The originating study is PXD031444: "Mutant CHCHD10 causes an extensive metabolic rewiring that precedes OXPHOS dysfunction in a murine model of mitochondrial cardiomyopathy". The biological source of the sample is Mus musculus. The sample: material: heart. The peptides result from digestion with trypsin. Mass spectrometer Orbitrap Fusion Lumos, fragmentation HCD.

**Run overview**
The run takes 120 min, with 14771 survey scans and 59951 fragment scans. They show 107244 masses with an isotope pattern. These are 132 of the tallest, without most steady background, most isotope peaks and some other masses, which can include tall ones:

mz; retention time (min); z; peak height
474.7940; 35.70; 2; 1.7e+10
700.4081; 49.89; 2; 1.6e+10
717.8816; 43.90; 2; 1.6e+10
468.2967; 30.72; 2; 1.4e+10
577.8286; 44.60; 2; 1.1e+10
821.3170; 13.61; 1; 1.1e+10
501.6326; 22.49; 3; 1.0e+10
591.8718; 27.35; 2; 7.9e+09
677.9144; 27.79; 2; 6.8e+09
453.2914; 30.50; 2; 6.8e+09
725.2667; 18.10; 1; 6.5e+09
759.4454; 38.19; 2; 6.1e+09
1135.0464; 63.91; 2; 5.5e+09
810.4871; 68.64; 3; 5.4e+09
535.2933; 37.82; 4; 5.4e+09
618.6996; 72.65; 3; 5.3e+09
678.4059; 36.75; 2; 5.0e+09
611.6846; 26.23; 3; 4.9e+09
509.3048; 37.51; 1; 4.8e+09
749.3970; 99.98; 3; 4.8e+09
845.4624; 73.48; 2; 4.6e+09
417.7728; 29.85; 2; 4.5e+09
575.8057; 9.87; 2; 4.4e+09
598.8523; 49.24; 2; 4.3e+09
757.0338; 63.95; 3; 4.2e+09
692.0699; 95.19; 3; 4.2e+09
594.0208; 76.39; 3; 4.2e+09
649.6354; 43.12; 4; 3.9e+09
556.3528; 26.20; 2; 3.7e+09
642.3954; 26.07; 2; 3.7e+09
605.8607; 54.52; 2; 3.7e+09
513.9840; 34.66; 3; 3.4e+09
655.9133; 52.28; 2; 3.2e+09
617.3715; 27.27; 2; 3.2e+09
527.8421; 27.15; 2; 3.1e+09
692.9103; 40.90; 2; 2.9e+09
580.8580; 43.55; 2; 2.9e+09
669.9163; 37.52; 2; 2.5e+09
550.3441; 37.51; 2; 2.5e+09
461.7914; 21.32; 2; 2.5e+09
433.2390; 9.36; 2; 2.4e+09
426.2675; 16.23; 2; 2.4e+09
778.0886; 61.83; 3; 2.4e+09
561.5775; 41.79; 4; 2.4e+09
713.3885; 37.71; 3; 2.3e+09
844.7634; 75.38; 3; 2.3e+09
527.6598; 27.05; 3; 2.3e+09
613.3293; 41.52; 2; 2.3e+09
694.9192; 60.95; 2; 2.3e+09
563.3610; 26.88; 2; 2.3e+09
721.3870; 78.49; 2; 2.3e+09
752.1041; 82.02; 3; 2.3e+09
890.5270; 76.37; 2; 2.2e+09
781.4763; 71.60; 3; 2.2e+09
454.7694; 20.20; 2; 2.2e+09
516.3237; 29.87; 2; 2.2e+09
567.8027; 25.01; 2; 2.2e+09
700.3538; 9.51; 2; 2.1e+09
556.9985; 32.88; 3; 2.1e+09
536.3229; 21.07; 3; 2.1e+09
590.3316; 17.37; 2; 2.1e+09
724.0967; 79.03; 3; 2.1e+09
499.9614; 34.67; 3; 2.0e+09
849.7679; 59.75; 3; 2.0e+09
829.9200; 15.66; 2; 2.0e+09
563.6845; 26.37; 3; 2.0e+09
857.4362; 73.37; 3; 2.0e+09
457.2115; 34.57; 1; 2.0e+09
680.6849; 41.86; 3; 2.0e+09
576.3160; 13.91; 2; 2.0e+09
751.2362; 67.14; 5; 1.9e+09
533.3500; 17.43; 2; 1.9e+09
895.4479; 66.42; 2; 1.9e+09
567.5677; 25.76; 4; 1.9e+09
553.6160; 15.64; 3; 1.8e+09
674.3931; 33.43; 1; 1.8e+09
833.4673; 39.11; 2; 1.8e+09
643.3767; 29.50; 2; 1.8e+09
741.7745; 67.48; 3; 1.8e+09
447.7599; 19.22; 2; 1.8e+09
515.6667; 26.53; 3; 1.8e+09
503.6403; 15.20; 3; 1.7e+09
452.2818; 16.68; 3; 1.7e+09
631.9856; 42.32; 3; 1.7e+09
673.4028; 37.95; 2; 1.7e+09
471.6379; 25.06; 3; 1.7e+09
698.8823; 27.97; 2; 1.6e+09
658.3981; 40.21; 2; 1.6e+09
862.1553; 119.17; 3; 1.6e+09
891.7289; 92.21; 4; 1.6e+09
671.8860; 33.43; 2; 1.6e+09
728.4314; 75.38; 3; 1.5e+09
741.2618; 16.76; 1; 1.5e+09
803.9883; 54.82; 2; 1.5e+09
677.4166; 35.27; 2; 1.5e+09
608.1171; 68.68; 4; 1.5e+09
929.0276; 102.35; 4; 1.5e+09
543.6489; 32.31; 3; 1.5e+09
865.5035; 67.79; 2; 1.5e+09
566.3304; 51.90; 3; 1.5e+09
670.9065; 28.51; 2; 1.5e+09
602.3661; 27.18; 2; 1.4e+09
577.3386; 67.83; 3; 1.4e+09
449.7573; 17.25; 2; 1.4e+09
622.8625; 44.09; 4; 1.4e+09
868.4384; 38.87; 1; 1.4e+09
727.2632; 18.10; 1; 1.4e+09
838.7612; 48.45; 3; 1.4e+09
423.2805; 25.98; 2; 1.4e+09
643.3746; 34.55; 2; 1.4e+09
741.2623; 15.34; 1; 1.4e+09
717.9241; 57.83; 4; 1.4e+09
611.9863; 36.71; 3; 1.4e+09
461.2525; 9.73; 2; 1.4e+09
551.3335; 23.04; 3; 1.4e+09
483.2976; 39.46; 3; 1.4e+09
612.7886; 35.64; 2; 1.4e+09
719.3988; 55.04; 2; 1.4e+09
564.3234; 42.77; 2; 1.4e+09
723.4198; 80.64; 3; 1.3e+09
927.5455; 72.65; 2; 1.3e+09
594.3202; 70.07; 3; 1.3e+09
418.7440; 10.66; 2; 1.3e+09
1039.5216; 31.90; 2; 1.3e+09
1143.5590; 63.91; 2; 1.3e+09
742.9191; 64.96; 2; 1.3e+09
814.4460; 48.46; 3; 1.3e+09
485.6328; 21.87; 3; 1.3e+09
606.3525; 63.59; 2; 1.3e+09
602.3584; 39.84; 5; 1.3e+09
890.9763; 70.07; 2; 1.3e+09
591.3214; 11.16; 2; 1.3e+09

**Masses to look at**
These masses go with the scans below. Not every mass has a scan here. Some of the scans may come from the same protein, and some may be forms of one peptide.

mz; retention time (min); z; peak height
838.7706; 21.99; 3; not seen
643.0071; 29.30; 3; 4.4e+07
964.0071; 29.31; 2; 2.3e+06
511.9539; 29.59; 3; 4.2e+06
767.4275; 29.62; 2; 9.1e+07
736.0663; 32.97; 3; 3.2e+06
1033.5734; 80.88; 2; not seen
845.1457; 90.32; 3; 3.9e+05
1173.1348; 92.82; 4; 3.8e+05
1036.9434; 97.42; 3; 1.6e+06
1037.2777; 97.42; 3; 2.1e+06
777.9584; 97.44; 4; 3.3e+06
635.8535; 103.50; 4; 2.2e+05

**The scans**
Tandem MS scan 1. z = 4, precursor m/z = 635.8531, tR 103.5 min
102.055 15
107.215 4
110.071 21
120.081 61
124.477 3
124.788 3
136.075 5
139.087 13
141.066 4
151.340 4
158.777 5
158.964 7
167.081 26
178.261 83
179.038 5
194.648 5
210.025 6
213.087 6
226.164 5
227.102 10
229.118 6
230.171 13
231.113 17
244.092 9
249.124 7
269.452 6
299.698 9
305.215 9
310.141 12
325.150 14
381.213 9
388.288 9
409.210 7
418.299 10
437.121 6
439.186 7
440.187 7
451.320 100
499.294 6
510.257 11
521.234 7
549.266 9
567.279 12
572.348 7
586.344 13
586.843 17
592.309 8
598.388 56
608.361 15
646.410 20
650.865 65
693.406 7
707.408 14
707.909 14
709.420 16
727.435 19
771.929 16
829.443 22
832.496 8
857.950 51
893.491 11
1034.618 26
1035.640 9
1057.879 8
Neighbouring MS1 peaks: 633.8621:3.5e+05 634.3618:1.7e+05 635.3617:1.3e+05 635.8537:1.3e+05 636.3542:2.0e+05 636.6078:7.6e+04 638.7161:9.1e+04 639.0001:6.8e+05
Best candidate: (tmtpro)-LIDFGLAHEIEDGVEFK(tmtpro)
Confidence: 99%
From: Death-associated protein kinase 2 (Dapk2, Q8VDF3)
Peak identities:
102.055 15 Imm-E
107.215 4 none
110.071 21 Imm-H
120.081 61 Imm-F
124.477 3 none
124.788 3 none
136.075 5 none
139.087 13 none
141.066 4 none
151.340 4 none
158.777 5 none
158.964 7 none
167.081 26 none
178.261 83 none
179.038 5 none
194.648 5 none
210.025 6 none
213.087 6 none
226.164 5 y1^2
227.102 10 none
229.118 6 int ID
230.171 13 none
231.113 17 none
244.092 9 none
249.124 7 none
269.452 6 none
299.698 9 y2^2
305.215 9 tag ion
310.141 12 none
325.150 14 none
381.213 9 none
388.288 9 none
409.210 7 none
418.299 10 b1
437.121 6 none
439.186 7 none
440.187 7 none
451.320 100 y1
499.294 6 none
510.257 11 none
521.234 7 none
549.266 9 none
567.279 12 none
572.348 7 none
586.344 13 b8^2
586.843 17 b8^2 iso1
592.309 8 none
598.388 56 y2
608.361 15 none
646.410 20 b3
650.865 65 b9^2
693.406 7 none
707.408 14 b10^2
707.909 14 b10^2 iso1
709.420 16 y3-18
727.435 19 y3
771.929 16 b11^2
829.443 22 b12^2
832.496 8 b5-18
857.950 51 b13^2
893.491 11 none
1034.618 26 b7
1035.640 9 none
1057.879 8 none

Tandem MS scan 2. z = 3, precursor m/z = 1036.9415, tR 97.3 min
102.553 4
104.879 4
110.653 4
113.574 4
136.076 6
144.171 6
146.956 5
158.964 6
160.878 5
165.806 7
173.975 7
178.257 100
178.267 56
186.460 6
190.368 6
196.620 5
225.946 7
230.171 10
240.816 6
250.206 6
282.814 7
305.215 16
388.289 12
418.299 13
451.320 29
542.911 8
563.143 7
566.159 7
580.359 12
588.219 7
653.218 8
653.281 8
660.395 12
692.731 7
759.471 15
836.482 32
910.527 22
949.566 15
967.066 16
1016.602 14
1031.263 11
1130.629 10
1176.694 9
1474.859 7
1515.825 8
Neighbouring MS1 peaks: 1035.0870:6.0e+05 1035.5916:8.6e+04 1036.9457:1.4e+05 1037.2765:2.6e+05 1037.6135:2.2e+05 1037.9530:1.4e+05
Best candidate: (tmtpro)-LNQVLEEEQK(tmtpro)LVQLGQAEK(tmtpro)
Confidence: 99%
From: Ubiquinone biosynthesis protein COQ9, mitochondrial (Coq9, Q8K1Z0)
Peak identities:
102.553 4 none
104.879 4 none
110.653 4 none
113.574 4 none
136.076 6 none
144.171 6 none
146.956 5 none
158.964 6 none
160.878 5 none
165.806 7 none
173.975 7 none
178.257 100 none
178.267 56 none
186.460 6 none
190.368 6 none
196.620 5 none
225.946 7 none
230.171 10 none
240.816 6 none
250.206 6 none
282.814 7 none
305.215 16 tag ion
388.289 12 none
418.299 13 b1
451.320 29 y1
542.911 8 none
563.143 7 none
566.159 7 none
580.359 12 y2
588.219 7 none
653.218 8 none
653.281 8 none
660.395 12 b3
692.731 7 none
759.471 15 b4
836.482 32 y5
910.527 22 b10^2
949.566 15 y6
967.066 16 b11^2
1016.602 14 b12^2
1031.263 11 prec-17^3
1130.629 10 b7
1176.694 9 y8
1474.859 7 none
1515.825 8 none

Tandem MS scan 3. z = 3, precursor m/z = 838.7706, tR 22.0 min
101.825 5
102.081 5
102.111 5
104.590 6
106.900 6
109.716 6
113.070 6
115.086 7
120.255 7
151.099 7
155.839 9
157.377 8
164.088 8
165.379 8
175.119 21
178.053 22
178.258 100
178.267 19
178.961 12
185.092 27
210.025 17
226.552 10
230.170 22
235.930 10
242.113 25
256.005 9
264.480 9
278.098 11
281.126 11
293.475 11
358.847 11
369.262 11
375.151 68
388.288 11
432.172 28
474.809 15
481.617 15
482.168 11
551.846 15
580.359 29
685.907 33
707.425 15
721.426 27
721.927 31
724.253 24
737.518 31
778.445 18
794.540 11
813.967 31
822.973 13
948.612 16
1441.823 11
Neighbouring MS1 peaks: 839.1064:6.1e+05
Best candidate: (tmtpro)-K(tmtpro)GPGPGGPGGAGGARGGAGGGPSGD picked at isotope +1
Confidence: 90%
From: Neurogranin (Nrgn, P60761)
Peak identities:
101.825 5 none
102.081 5 none
102.111 5 none
104.590 6 none
106.900 6 none
109.716 6 none
113.070 6 none
115.086 7 none
120.255 7 none
151.099 7 none
155.839 9 none
157.377 8 none
164.088 8 none
165.379 8 none
175.119 21 none
178.053 22 none
178.258 100 none
178.267 19 none
178.961 12 none
185.092 27 none
210.025 17 none
226.552 10 none
230.170 22 none
235.930 10 none
242.113 25 int GPS
256.005 9 none
264.480 9 none
278.098 11 y3
281.126 11 none
293.475 11 none
358.847 11 none
369.262 11 b1^2
375.151 68 y4
388.288 11 none
432.172 28 y5
474.809 15 b4^2
481.617 15 none
482.168 11 none
551.846 15 b6^2
580.359 29 b7^2
685.907 33 b10^2
707.425 15 none
721.426 27 b11^2
721.927 31 b11^2 iso1
724.253 24 none
737.518 31 b1
778.445 18 b13^2
794.540 11 b2
813.967 31 b14^2
822.973 13 none
948.612 16 b4
1441.823 11 none

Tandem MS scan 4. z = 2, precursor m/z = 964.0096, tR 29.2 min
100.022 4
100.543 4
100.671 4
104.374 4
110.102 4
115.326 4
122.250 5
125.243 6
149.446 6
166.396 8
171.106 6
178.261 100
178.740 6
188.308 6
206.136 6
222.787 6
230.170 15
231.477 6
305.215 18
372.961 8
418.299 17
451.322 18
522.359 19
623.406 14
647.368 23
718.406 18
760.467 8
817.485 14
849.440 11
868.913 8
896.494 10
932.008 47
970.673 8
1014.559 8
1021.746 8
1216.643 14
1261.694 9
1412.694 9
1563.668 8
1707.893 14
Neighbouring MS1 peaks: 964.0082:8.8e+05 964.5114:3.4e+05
Best candidate: (tmtpro)-INDAMNM(ox)GHTAK(tmtpro)
Confidence: 85%
Also possible: (tmtpro)-INDAM(ox)NMGHTAK(tmtpro), probability 10%
From: Ubiquinone biosynthesis protein COQ9, mitochondrial (Coq9, Q8K1Z0)
Peak identities, assuming the first:
100.022 4 none
100.543 4 none
100.671 4 none
104.374 4 none
110.102 4 none
115.326 4 none
122.250 5 none
125.243 6 none
149.446 6 none
166.396 8 none
171.106 6 none
178.261 100 none
178.740 6 none
188.308 6 none
206.136 6 none
222.787 6 none
230.170 15 none
231.477 6 none
305.215 18 tag ion
372.961 8 none
418.299 17 b1
451.322 18 y1
522.359 19 y2
623.406 14 y3
647.368 23 b3
718.406 18 b4
760.467 8 y4
817.485 14 y5
849.440 11 b5
868.913 8 none
896.494 10 none
932.008 47 prec-64^2
970.673 8 none
1014.559 8 none
1021.746 8 none
1216.643 14 y9-64
1261.694 9 none
1412.694 9 b11-64
1563.668 8 none
1707.893 14 none

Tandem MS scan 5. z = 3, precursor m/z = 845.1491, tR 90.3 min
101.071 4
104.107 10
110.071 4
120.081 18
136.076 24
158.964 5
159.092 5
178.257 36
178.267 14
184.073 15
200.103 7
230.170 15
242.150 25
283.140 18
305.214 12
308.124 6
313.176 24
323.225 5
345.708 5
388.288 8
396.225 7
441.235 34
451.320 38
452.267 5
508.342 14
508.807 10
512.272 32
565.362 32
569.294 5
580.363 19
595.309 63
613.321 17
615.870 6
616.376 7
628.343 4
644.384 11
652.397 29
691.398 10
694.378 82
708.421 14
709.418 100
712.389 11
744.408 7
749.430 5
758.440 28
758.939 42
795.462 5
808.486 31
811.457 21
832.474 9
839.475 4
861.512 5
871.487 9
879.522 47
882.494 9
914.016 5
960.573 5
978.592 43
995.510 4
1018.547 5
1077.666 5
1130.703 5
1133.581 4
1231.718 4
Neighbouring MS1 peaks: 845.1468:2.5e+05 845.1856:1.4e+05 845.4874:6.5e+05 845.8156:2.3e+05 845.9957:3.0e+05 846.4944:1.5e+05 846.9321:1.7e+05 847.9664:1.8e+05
Best candidate: (tmtpro)-VRDVELLTGLDFYQEK(tmtpro)
Confidence: 99%
From: Ectonucleotide pyrophosphatase/phosphodiesterase family member 3 (Enpp3, Q6DYE8)
Peak identities:
101.071 4 Imm-Q
104.107 10 none
110.071 4 none
120.081 18 Imm-F
136.076 24 Imm-Y
158.964 5 none
159.092 5 none
178.257 36 none
178.267 14 none
184.073 15 none
200.103 7 none
230.170 15 none
242.150 25 none
283.140 18 none
305.214 12 tag ion
308.124 6 none
313.176 24 none
323.225 5 none
345.708 5 y3-18^2
388.288 8 none
396.225 7 none
441.235 34 none
451.320 38 y1
452.267 5 b5^2
508.342 14 none
508.807 10 b6^2
512.272 32 none
565.362 32 none
569.294 5 none
580.363 19 y2
595.309 63 none
613.321 17 none
615.870 6 b8^2
616.376 7 b8^2 iso1
628.343 4 none
644.384 11 b9^2
652.397 29 none
691.398 10 y3-17
694.378 82 none
708.421 14 y3
709.418 100 none
712.389 11 none
744.408 7 none
749.430 5 b11-18^2
758.440 28 b11^2
758.939 42 b11^2 iso1
795.462 5 none
808.486 31 none
811.457 21 none
832.474 9 none
839.475 4 prec-17^3
861.512 5 none
871.487 9 y4
879.522 47 none
882.494 9 none
914.016 5 none
960.573 5 none
978.592 43 none
995.510 4 none
1018.547 5 y5
1077.666 5 none
1130.703 5 none
1133.581 4 y6
1231.718 4 none

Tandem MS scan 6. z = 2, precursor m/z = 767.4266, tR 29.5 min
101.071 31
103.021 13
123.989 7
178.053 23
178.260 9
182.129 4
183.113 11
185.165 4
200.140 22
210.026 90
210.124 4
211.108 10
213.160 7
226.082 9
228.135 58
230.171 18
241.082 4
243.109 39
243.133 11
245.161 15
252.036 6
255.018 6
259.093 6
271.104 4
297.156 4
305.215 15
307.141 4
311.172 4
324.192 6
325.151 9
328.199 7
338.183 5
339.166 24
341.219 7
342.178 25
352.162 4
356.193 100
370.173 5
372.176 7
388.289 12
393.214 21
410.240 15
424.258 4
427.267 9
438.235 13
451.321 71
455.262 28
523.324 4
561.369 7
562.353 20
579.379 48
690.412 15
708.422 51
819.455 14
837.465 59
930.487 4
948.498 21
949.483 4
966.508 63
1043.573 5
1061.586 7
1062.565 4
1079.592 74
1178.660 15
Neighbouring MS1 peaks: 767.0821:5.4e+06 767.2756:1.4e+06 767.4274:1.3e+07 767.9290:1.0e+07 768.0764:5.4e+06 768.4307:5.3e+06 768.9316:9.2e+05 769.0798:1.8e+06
Best candidate: LNQVLEEEQK(tmtpro)
Confidence: 99%
From: Ubiquinone biosynthesis protein COQ9, mitochondrial (Coq9, Q8K1Z0)
Peak identities:
101.071 31 Imm-Q
103.021 13 none
123.989 7 none
178.053 23 none
178.260 9 none
182.129 4 none
183.113 11 none
185.165 4 int VL-28
200.140 22 a2
210.026 90 none
210.124 4 b2-18
211.108 10 b2-17
213.160 7 int VL
226.082 9 none
228.135 58 b2
230.171 18 none
241.082 4 int EE-18
243.109 39 int NQ
243.133 11 int LE
245.161 15 none
252.036 6 none
255.018 6 none
259.093 6 int EE
271.104 4 none
297.156 4 none
305.215 15 tag ion
307.141 4 none
311.172 4 none
324.192 6 none
325.151 9 none
328.199 7 a3
338.183 5 b3-18
339.166 24 b3-17
341.219 7 int QVL
342.178 25 int NQV
352.162 4 none
356.193 100 b3
370.173 5 none
372.176 7 int LEE
388.289 12 none
393.214 21 none
410.240 15 none
424.258 4 none
427.267 9 a4
438.235 13 b4-17
451.321 71 y1
455.262 28 b4
523.324 4 none
561.369 7 y2-18
562.353 20 y2-17
579.379 48 y2
690.412 15 y3-18
708.422 51 y3
819.455 14 y4-18
837.465 59 y4
930.487 4 none
948.498 21 y5-18
949.483 4 y5-17
966.508 63 y5
1043.573 5 none
1061.586 7 y6-18
1062.565 4 y6-17
1079.592 74 y6
1178.660 15 y7

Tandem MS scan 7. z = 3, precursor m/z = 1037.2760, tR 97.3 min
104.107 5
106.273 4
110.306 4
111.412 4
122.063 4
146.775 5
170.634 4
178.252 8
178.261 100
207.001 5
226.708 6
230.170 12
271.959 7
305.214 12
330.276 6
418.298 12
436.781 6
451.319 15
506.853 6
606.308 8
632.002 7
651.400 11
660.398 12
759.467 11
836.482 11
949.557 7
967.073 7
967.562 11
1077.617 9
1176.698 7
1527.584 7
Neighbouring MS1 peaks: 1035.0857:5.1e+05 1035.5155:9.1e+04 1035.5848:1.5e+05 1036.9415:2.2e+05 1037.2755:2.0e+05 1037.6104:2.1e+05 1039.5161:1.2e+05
Best candidate: (tmtpro)-LNQVLEEEQK(tmtpro)LVQLGQAEK(tmtpro) picked at isotope +1
Confidence: 98%
From: Ubiquinone biosynthesis protein COQ9, mitochondrial (Coq9, Q8K1Z0)
Peak identities:
104.107 5 none
106.273 4 none
110.306 4 none
111.412 4 none
122.063 4 none
146.775 5 none
170.634 4 none
178.252 8 none
178.261 100 none
207.001 5 none
226.708 6 none
230.170 12 none
271.959 7 none
305.214 12 tag ion
330.276 6 none
418.298 12 b1
436.781 6 none
451.319 15 y1
506.853 6 none
606.308 8 none
632.002 7 none
651.400 11 y3
660.398 12 b3
759.467 11 b4
836.482 11 y5
949.557 7 y6
967.073 7 b11^2
967.562 11 none
1077.617 9 y7
1176.698 7 y8
1527.584 7 none

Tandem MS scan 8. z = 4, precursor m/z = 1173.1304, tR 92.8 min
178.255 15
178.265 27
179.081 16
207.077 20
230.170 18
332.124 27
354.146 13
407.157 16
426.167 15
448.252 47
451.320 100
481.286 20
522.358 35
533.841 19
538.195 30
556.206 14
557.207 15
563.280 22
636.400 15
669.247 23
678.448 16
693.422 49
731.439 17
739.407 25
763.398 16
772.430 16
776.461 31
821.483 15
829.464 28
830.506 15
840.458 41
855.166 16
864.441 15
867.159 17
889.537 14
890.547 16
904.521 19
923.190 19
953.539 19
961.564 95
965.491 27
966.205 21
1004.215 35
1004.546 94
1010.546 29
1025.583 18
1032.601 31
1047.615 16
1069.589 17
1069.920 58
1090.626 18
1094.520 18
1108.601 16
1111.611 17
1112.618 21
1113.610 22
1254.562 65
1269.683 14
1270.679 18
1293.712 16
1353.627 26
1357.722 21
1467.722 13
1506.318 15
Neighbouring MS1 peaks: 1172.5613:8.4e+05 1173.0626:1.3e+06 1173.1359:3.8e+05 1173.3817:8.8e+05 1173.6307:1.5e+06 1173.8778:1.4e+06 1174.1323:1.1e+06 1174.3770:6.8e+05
Best candidate: (tmtpro)-GQQLVMMPNK(tmtpro)HNVEVLGILSDDVETDSVAPGENLK(tmtpro)
Confidence: 60%
From: Eukaryotic peptide chain release factor GTP-binding subunit ERF3A (Gspt1, Q8R050), if the peptide is right
Peak identities:
178.255 15 none
178.265 27 none
179.081 16 none
207.077 20 none
230.170 18 none
332.124 27 none
354.146 13 none
407.157 16 none
426.167 15 none
448.252 47 none
451.320 100 y1
481.286 20 y6^2
522.358 35 none
533.841 19 none
538.195 30 none
556.206 14 none
557.207 15 none
563.280 22 none
636.400 15 none
669.247 23 none
678.448 16 y3
693.422 49 none
731.439 17 b4
739.407 25 none
763.398 16 none
772.430 16 none
776.461 31 none
821.483 15 none
829.464 28 none
830.506 15 b5
840.458 41 none
855.166 16 none
864.441 15 none
867.159 17 none
889.537 14 none
890.547 16 none
904.521 19 none
923.190 19 none
953.539 19 none
961.564 95 none
965.491 27 none
966.205 21 none
1004.215 35 none
1004.546 94 none
1010.546 29 none
1025.583 18 none
1032.601 31 y7
1047.615 16 none
1069.589 17 none
1069.920 58 none
1090.626 18 none
1094.520 18 none
1108.601 16 none
1111.611 17 none
1112.618 21 none
1113.610 22 none
1254.562 65 none
1269.683 14 none
1270.679 18 none
1293.712 16 none
1353.627 26 none
1357.722 21 none
1467.722 13 none
1506.318 15 none

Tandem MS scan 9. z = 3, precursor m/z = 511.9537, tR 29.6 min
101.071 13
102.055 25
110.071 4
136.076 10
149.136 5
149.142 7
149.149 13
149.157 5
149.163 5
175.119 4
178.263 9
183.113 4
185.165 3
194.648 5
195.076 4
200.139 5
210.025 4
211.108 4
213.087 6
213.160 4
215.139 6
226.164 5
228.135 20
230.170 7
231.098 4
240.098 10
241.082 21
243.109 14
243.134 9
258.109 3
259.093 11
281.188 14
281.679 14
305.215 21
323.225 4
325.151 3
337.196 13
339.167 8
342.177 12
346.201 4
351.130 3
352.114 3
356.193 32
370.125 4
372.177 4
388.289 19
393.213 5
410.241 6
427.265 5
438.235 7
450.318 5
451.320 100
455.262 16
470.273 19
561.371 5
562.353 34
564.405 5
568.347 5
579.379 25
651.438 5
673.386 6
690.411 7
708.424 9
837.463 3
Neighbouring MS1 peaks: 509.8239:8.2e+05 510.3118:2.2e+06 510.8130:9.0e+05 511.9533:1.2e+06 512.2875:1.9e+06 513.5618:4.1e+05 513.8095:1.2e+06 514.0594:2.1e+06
The same neutral mass as scan 6, at another charge and at about the same time. The peaks in common include scan 6's b2, b3, b4, y1, y2, y3 and y4.
Best candidate: LNQVLEEEQK(tmtpro)
Confidence: 99%
From: Ubiquinone biosynthesis protein COQ9, mitochondrial (Coq9, Q8K1Z0)
Peak identities:
101.071 13 Imm-Q
102.055 25 Imm-E
110.071 4 none
136.076 10 none
149.136 5 none
149.142 7 none
149.149 13 none
149.157 5 none
149.163 5 none
175.119 4 none
178.263 9 none
183.113 4 none
185.165 3 int VL-28
194.648 5 none
195.076 4 none
200.139 5 a2
210.025 4 none
211.108 4 b2-17
213.087 6 none
213.160 4 int VL
215.139 6 int LE-28
226.164 5 y1^2
228.135 20 b2
230.170 7 none
231.098 4 int EE-28
240.098 10 int EQ-18
241.082 21 int EE-18
243.109 14 int NQ
243.134 9 int LE
258.109 3 int EQ
259.093 11 int EE
281.188 14 none
281.679 14 y2-17^2
305.215 21 tag ion
323.225 4 none
325.151 3 none
337.196 13 none
339.167 8 b3-17
342.177 12 int NQV
346.201 4 y3-17^2
351.130 3 none
352.114 3 none
356.193 32 b3
370.125 4 none
372.177 4 int LEE
388.289 19 none
393.213 5 none
410.241 6 none
427.265 5 a4
438.235 7 b4-17
450.318 5 none
451.320 100 y1
455.262 16 b4
470.273 19 none
561.371 5 y2-18
562.353 34 y2-17
564.405 5 none
568.347 5 b5
579.379 25 y2
651.438 5 none
673.386 6 none
690.411 7 y3-18
708.424 9 y3
837.463 3 y4

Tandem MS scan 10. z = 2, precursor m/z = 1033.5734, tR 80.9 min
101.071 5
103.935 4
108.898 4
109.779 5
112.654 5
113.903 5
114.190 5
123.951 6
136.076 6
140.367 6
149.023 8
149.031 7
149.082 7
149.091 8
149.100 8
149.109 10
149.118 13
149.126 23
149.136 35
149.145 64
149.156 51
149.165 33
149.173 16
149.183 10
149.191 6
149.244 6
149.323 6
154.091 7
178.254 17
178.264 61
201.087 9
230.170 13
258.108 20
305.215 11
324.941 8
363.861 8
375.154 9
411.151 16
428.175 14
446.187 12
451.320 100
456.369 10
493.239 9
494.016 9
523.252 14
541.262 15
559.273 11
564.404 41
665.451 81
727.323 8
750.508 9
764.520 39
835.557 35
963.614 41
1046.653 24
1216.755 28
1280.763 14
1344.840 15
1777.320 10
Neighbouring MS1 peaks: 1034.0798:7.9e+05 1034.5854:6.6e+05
Best candidate: STGEALVQGLM(ox)GAAVTLK(tmtpro)
Confidence: 90%
From: Ubiquinone biosynthesis protein COQ9, mitochondrial (Coq9, Q8K1Z0)
Peak identities:
101.071 5 Imm-Q
103.935 4 none
108.898 4 none
109.779 5 none
112.654 5 none
113.903 5 none
114.190 5 none
123.951 6 none
136.076 6 none
140.367 6 none
149.023 8 none
149.031 7 none
149.082 7 none
149.091 8 none
149.100 8 none
149.109 10 none
149.118 13 none
149.126 23 none
149.136 35 none
149.145 64 none
149.156 51 none
149.165 33 none
149.173 16 none
149.183 10 none
149.191 6 none
149.244 6 none
149.323 6 none
154.091 7 none
178.254 17 none
178.264 61 none
201.087 9 none
230.170 13 none
258.108 20 int GEA
305.215 11 tag ion
324.941 8 none
363.861 8 none
375.154 9 b4
411.151 16 none
428.175 14 b5-18
446.187 12 b5
451.320 100 y1
456.369 10 none
493.239 9 none
494.016 9 none
523.252 14 none
541.262 15 b6-18
559.273 11 b6
564.404 41 y2
665.451 81 y3
727.323 8 none
750.508 9 none
764.520 39 y4
835.557 35 y5
963.614 41 y7
1046.653 24 y8-64
1216.755 28 y10-64
1280.763 14 y10
1344.840 15 none
1777.320 10 none

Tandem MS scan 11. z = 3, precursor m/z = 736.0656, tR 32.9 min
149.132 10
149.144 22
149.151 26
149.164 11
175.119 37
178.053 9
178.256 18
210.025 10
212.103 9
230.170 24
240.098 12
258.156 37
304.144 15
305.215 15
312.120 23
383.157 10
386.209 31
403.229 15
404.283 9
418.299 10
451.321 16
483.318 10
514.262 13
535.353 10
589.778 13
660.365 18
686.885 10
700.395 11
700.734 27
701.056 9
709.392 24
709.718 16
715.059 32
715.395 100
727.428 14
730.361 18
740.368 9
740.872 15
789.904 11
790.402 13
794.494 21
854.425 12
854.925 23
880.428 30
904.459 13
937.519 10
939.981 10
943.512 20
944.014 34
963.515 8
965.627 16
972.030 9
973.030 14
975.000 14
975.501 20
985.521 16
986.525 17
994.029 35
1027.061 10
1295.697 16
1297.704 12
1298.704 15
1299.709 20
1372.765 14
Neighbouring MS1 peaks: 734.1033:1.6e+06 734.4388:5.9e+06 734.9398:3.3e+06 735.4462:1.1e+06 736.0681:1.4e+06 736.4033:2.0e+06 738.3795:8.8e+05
Best candidate: no peptide assigned

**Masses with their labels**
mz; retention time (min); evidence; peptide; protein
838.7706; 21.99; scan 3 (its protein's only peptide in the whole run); (tmtpro)-K(tmtpro)GPGPGGPGGAGGARGGAGGGPSGD picked at isotope +1; Nrgn (rests on one peptide)
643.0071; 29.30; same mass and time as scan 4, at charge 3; (tmtpro)-INDAMNM(ox)GHTAK(tmtpro) (site uncertain); Coq9
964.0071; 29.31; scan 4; (tmtpro)-INDAMNM(ox)GHTAK(tmtpro) (site uncertain); Coq9
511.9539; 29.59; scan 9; LNQVLEEEQK(tmtpro); Coq9
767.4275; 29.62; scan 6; LNQVLEEEQK(tmtpro); Coq9
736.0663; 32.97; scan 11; unlabelled; -
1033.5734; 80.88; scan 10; STGEALVQGLM(ox)GAAVTLK(tmtpro); Coq9
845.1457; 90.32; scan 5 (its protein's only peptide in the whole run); (tmtpro)-VRDVELLTGLDFYQEK(tmtpro); Enpp3 (rests on one peptide)
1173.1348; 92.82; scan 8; (tmtpro)-GQQLVMMPNK(tmtpro)HNVEVLGILSDDVETDSVAPGENLK(tmtpro) (uncertain); Gspt1, if the peptide is right
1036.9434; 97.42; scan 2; (tmtpro)-LNQVLEEEQK(tmtpro)LVQLGQAEK(tmtpro); Coq9
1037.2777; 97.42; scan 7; (tmtpro)-LNQVLEEEQK(tmtpro)LVQLGQAEK(tmtpro) picked at isotope +1; Coq9
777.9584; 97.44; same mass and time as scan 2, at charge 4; (tmtpro)-LNQVLEEEQK(tmtpro)LVQLGQAEK(tmtpro); Coq9
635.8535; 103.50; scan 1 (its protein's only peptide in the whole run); (tmtpro)-LIDFGLAHEIEDGVEFK(tmtpro); Dapk2 (rests on one peptide)

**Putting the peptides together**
- Scans 2, 4, 6, 7, 9 and 10: 4 peptides of Ubiquinone biosynthesis protein COQ9, mitochondrial (Coq9, Q8K1Z0). These scans cover residues 152-170, 272-283 and 287-304 of its 313 residues.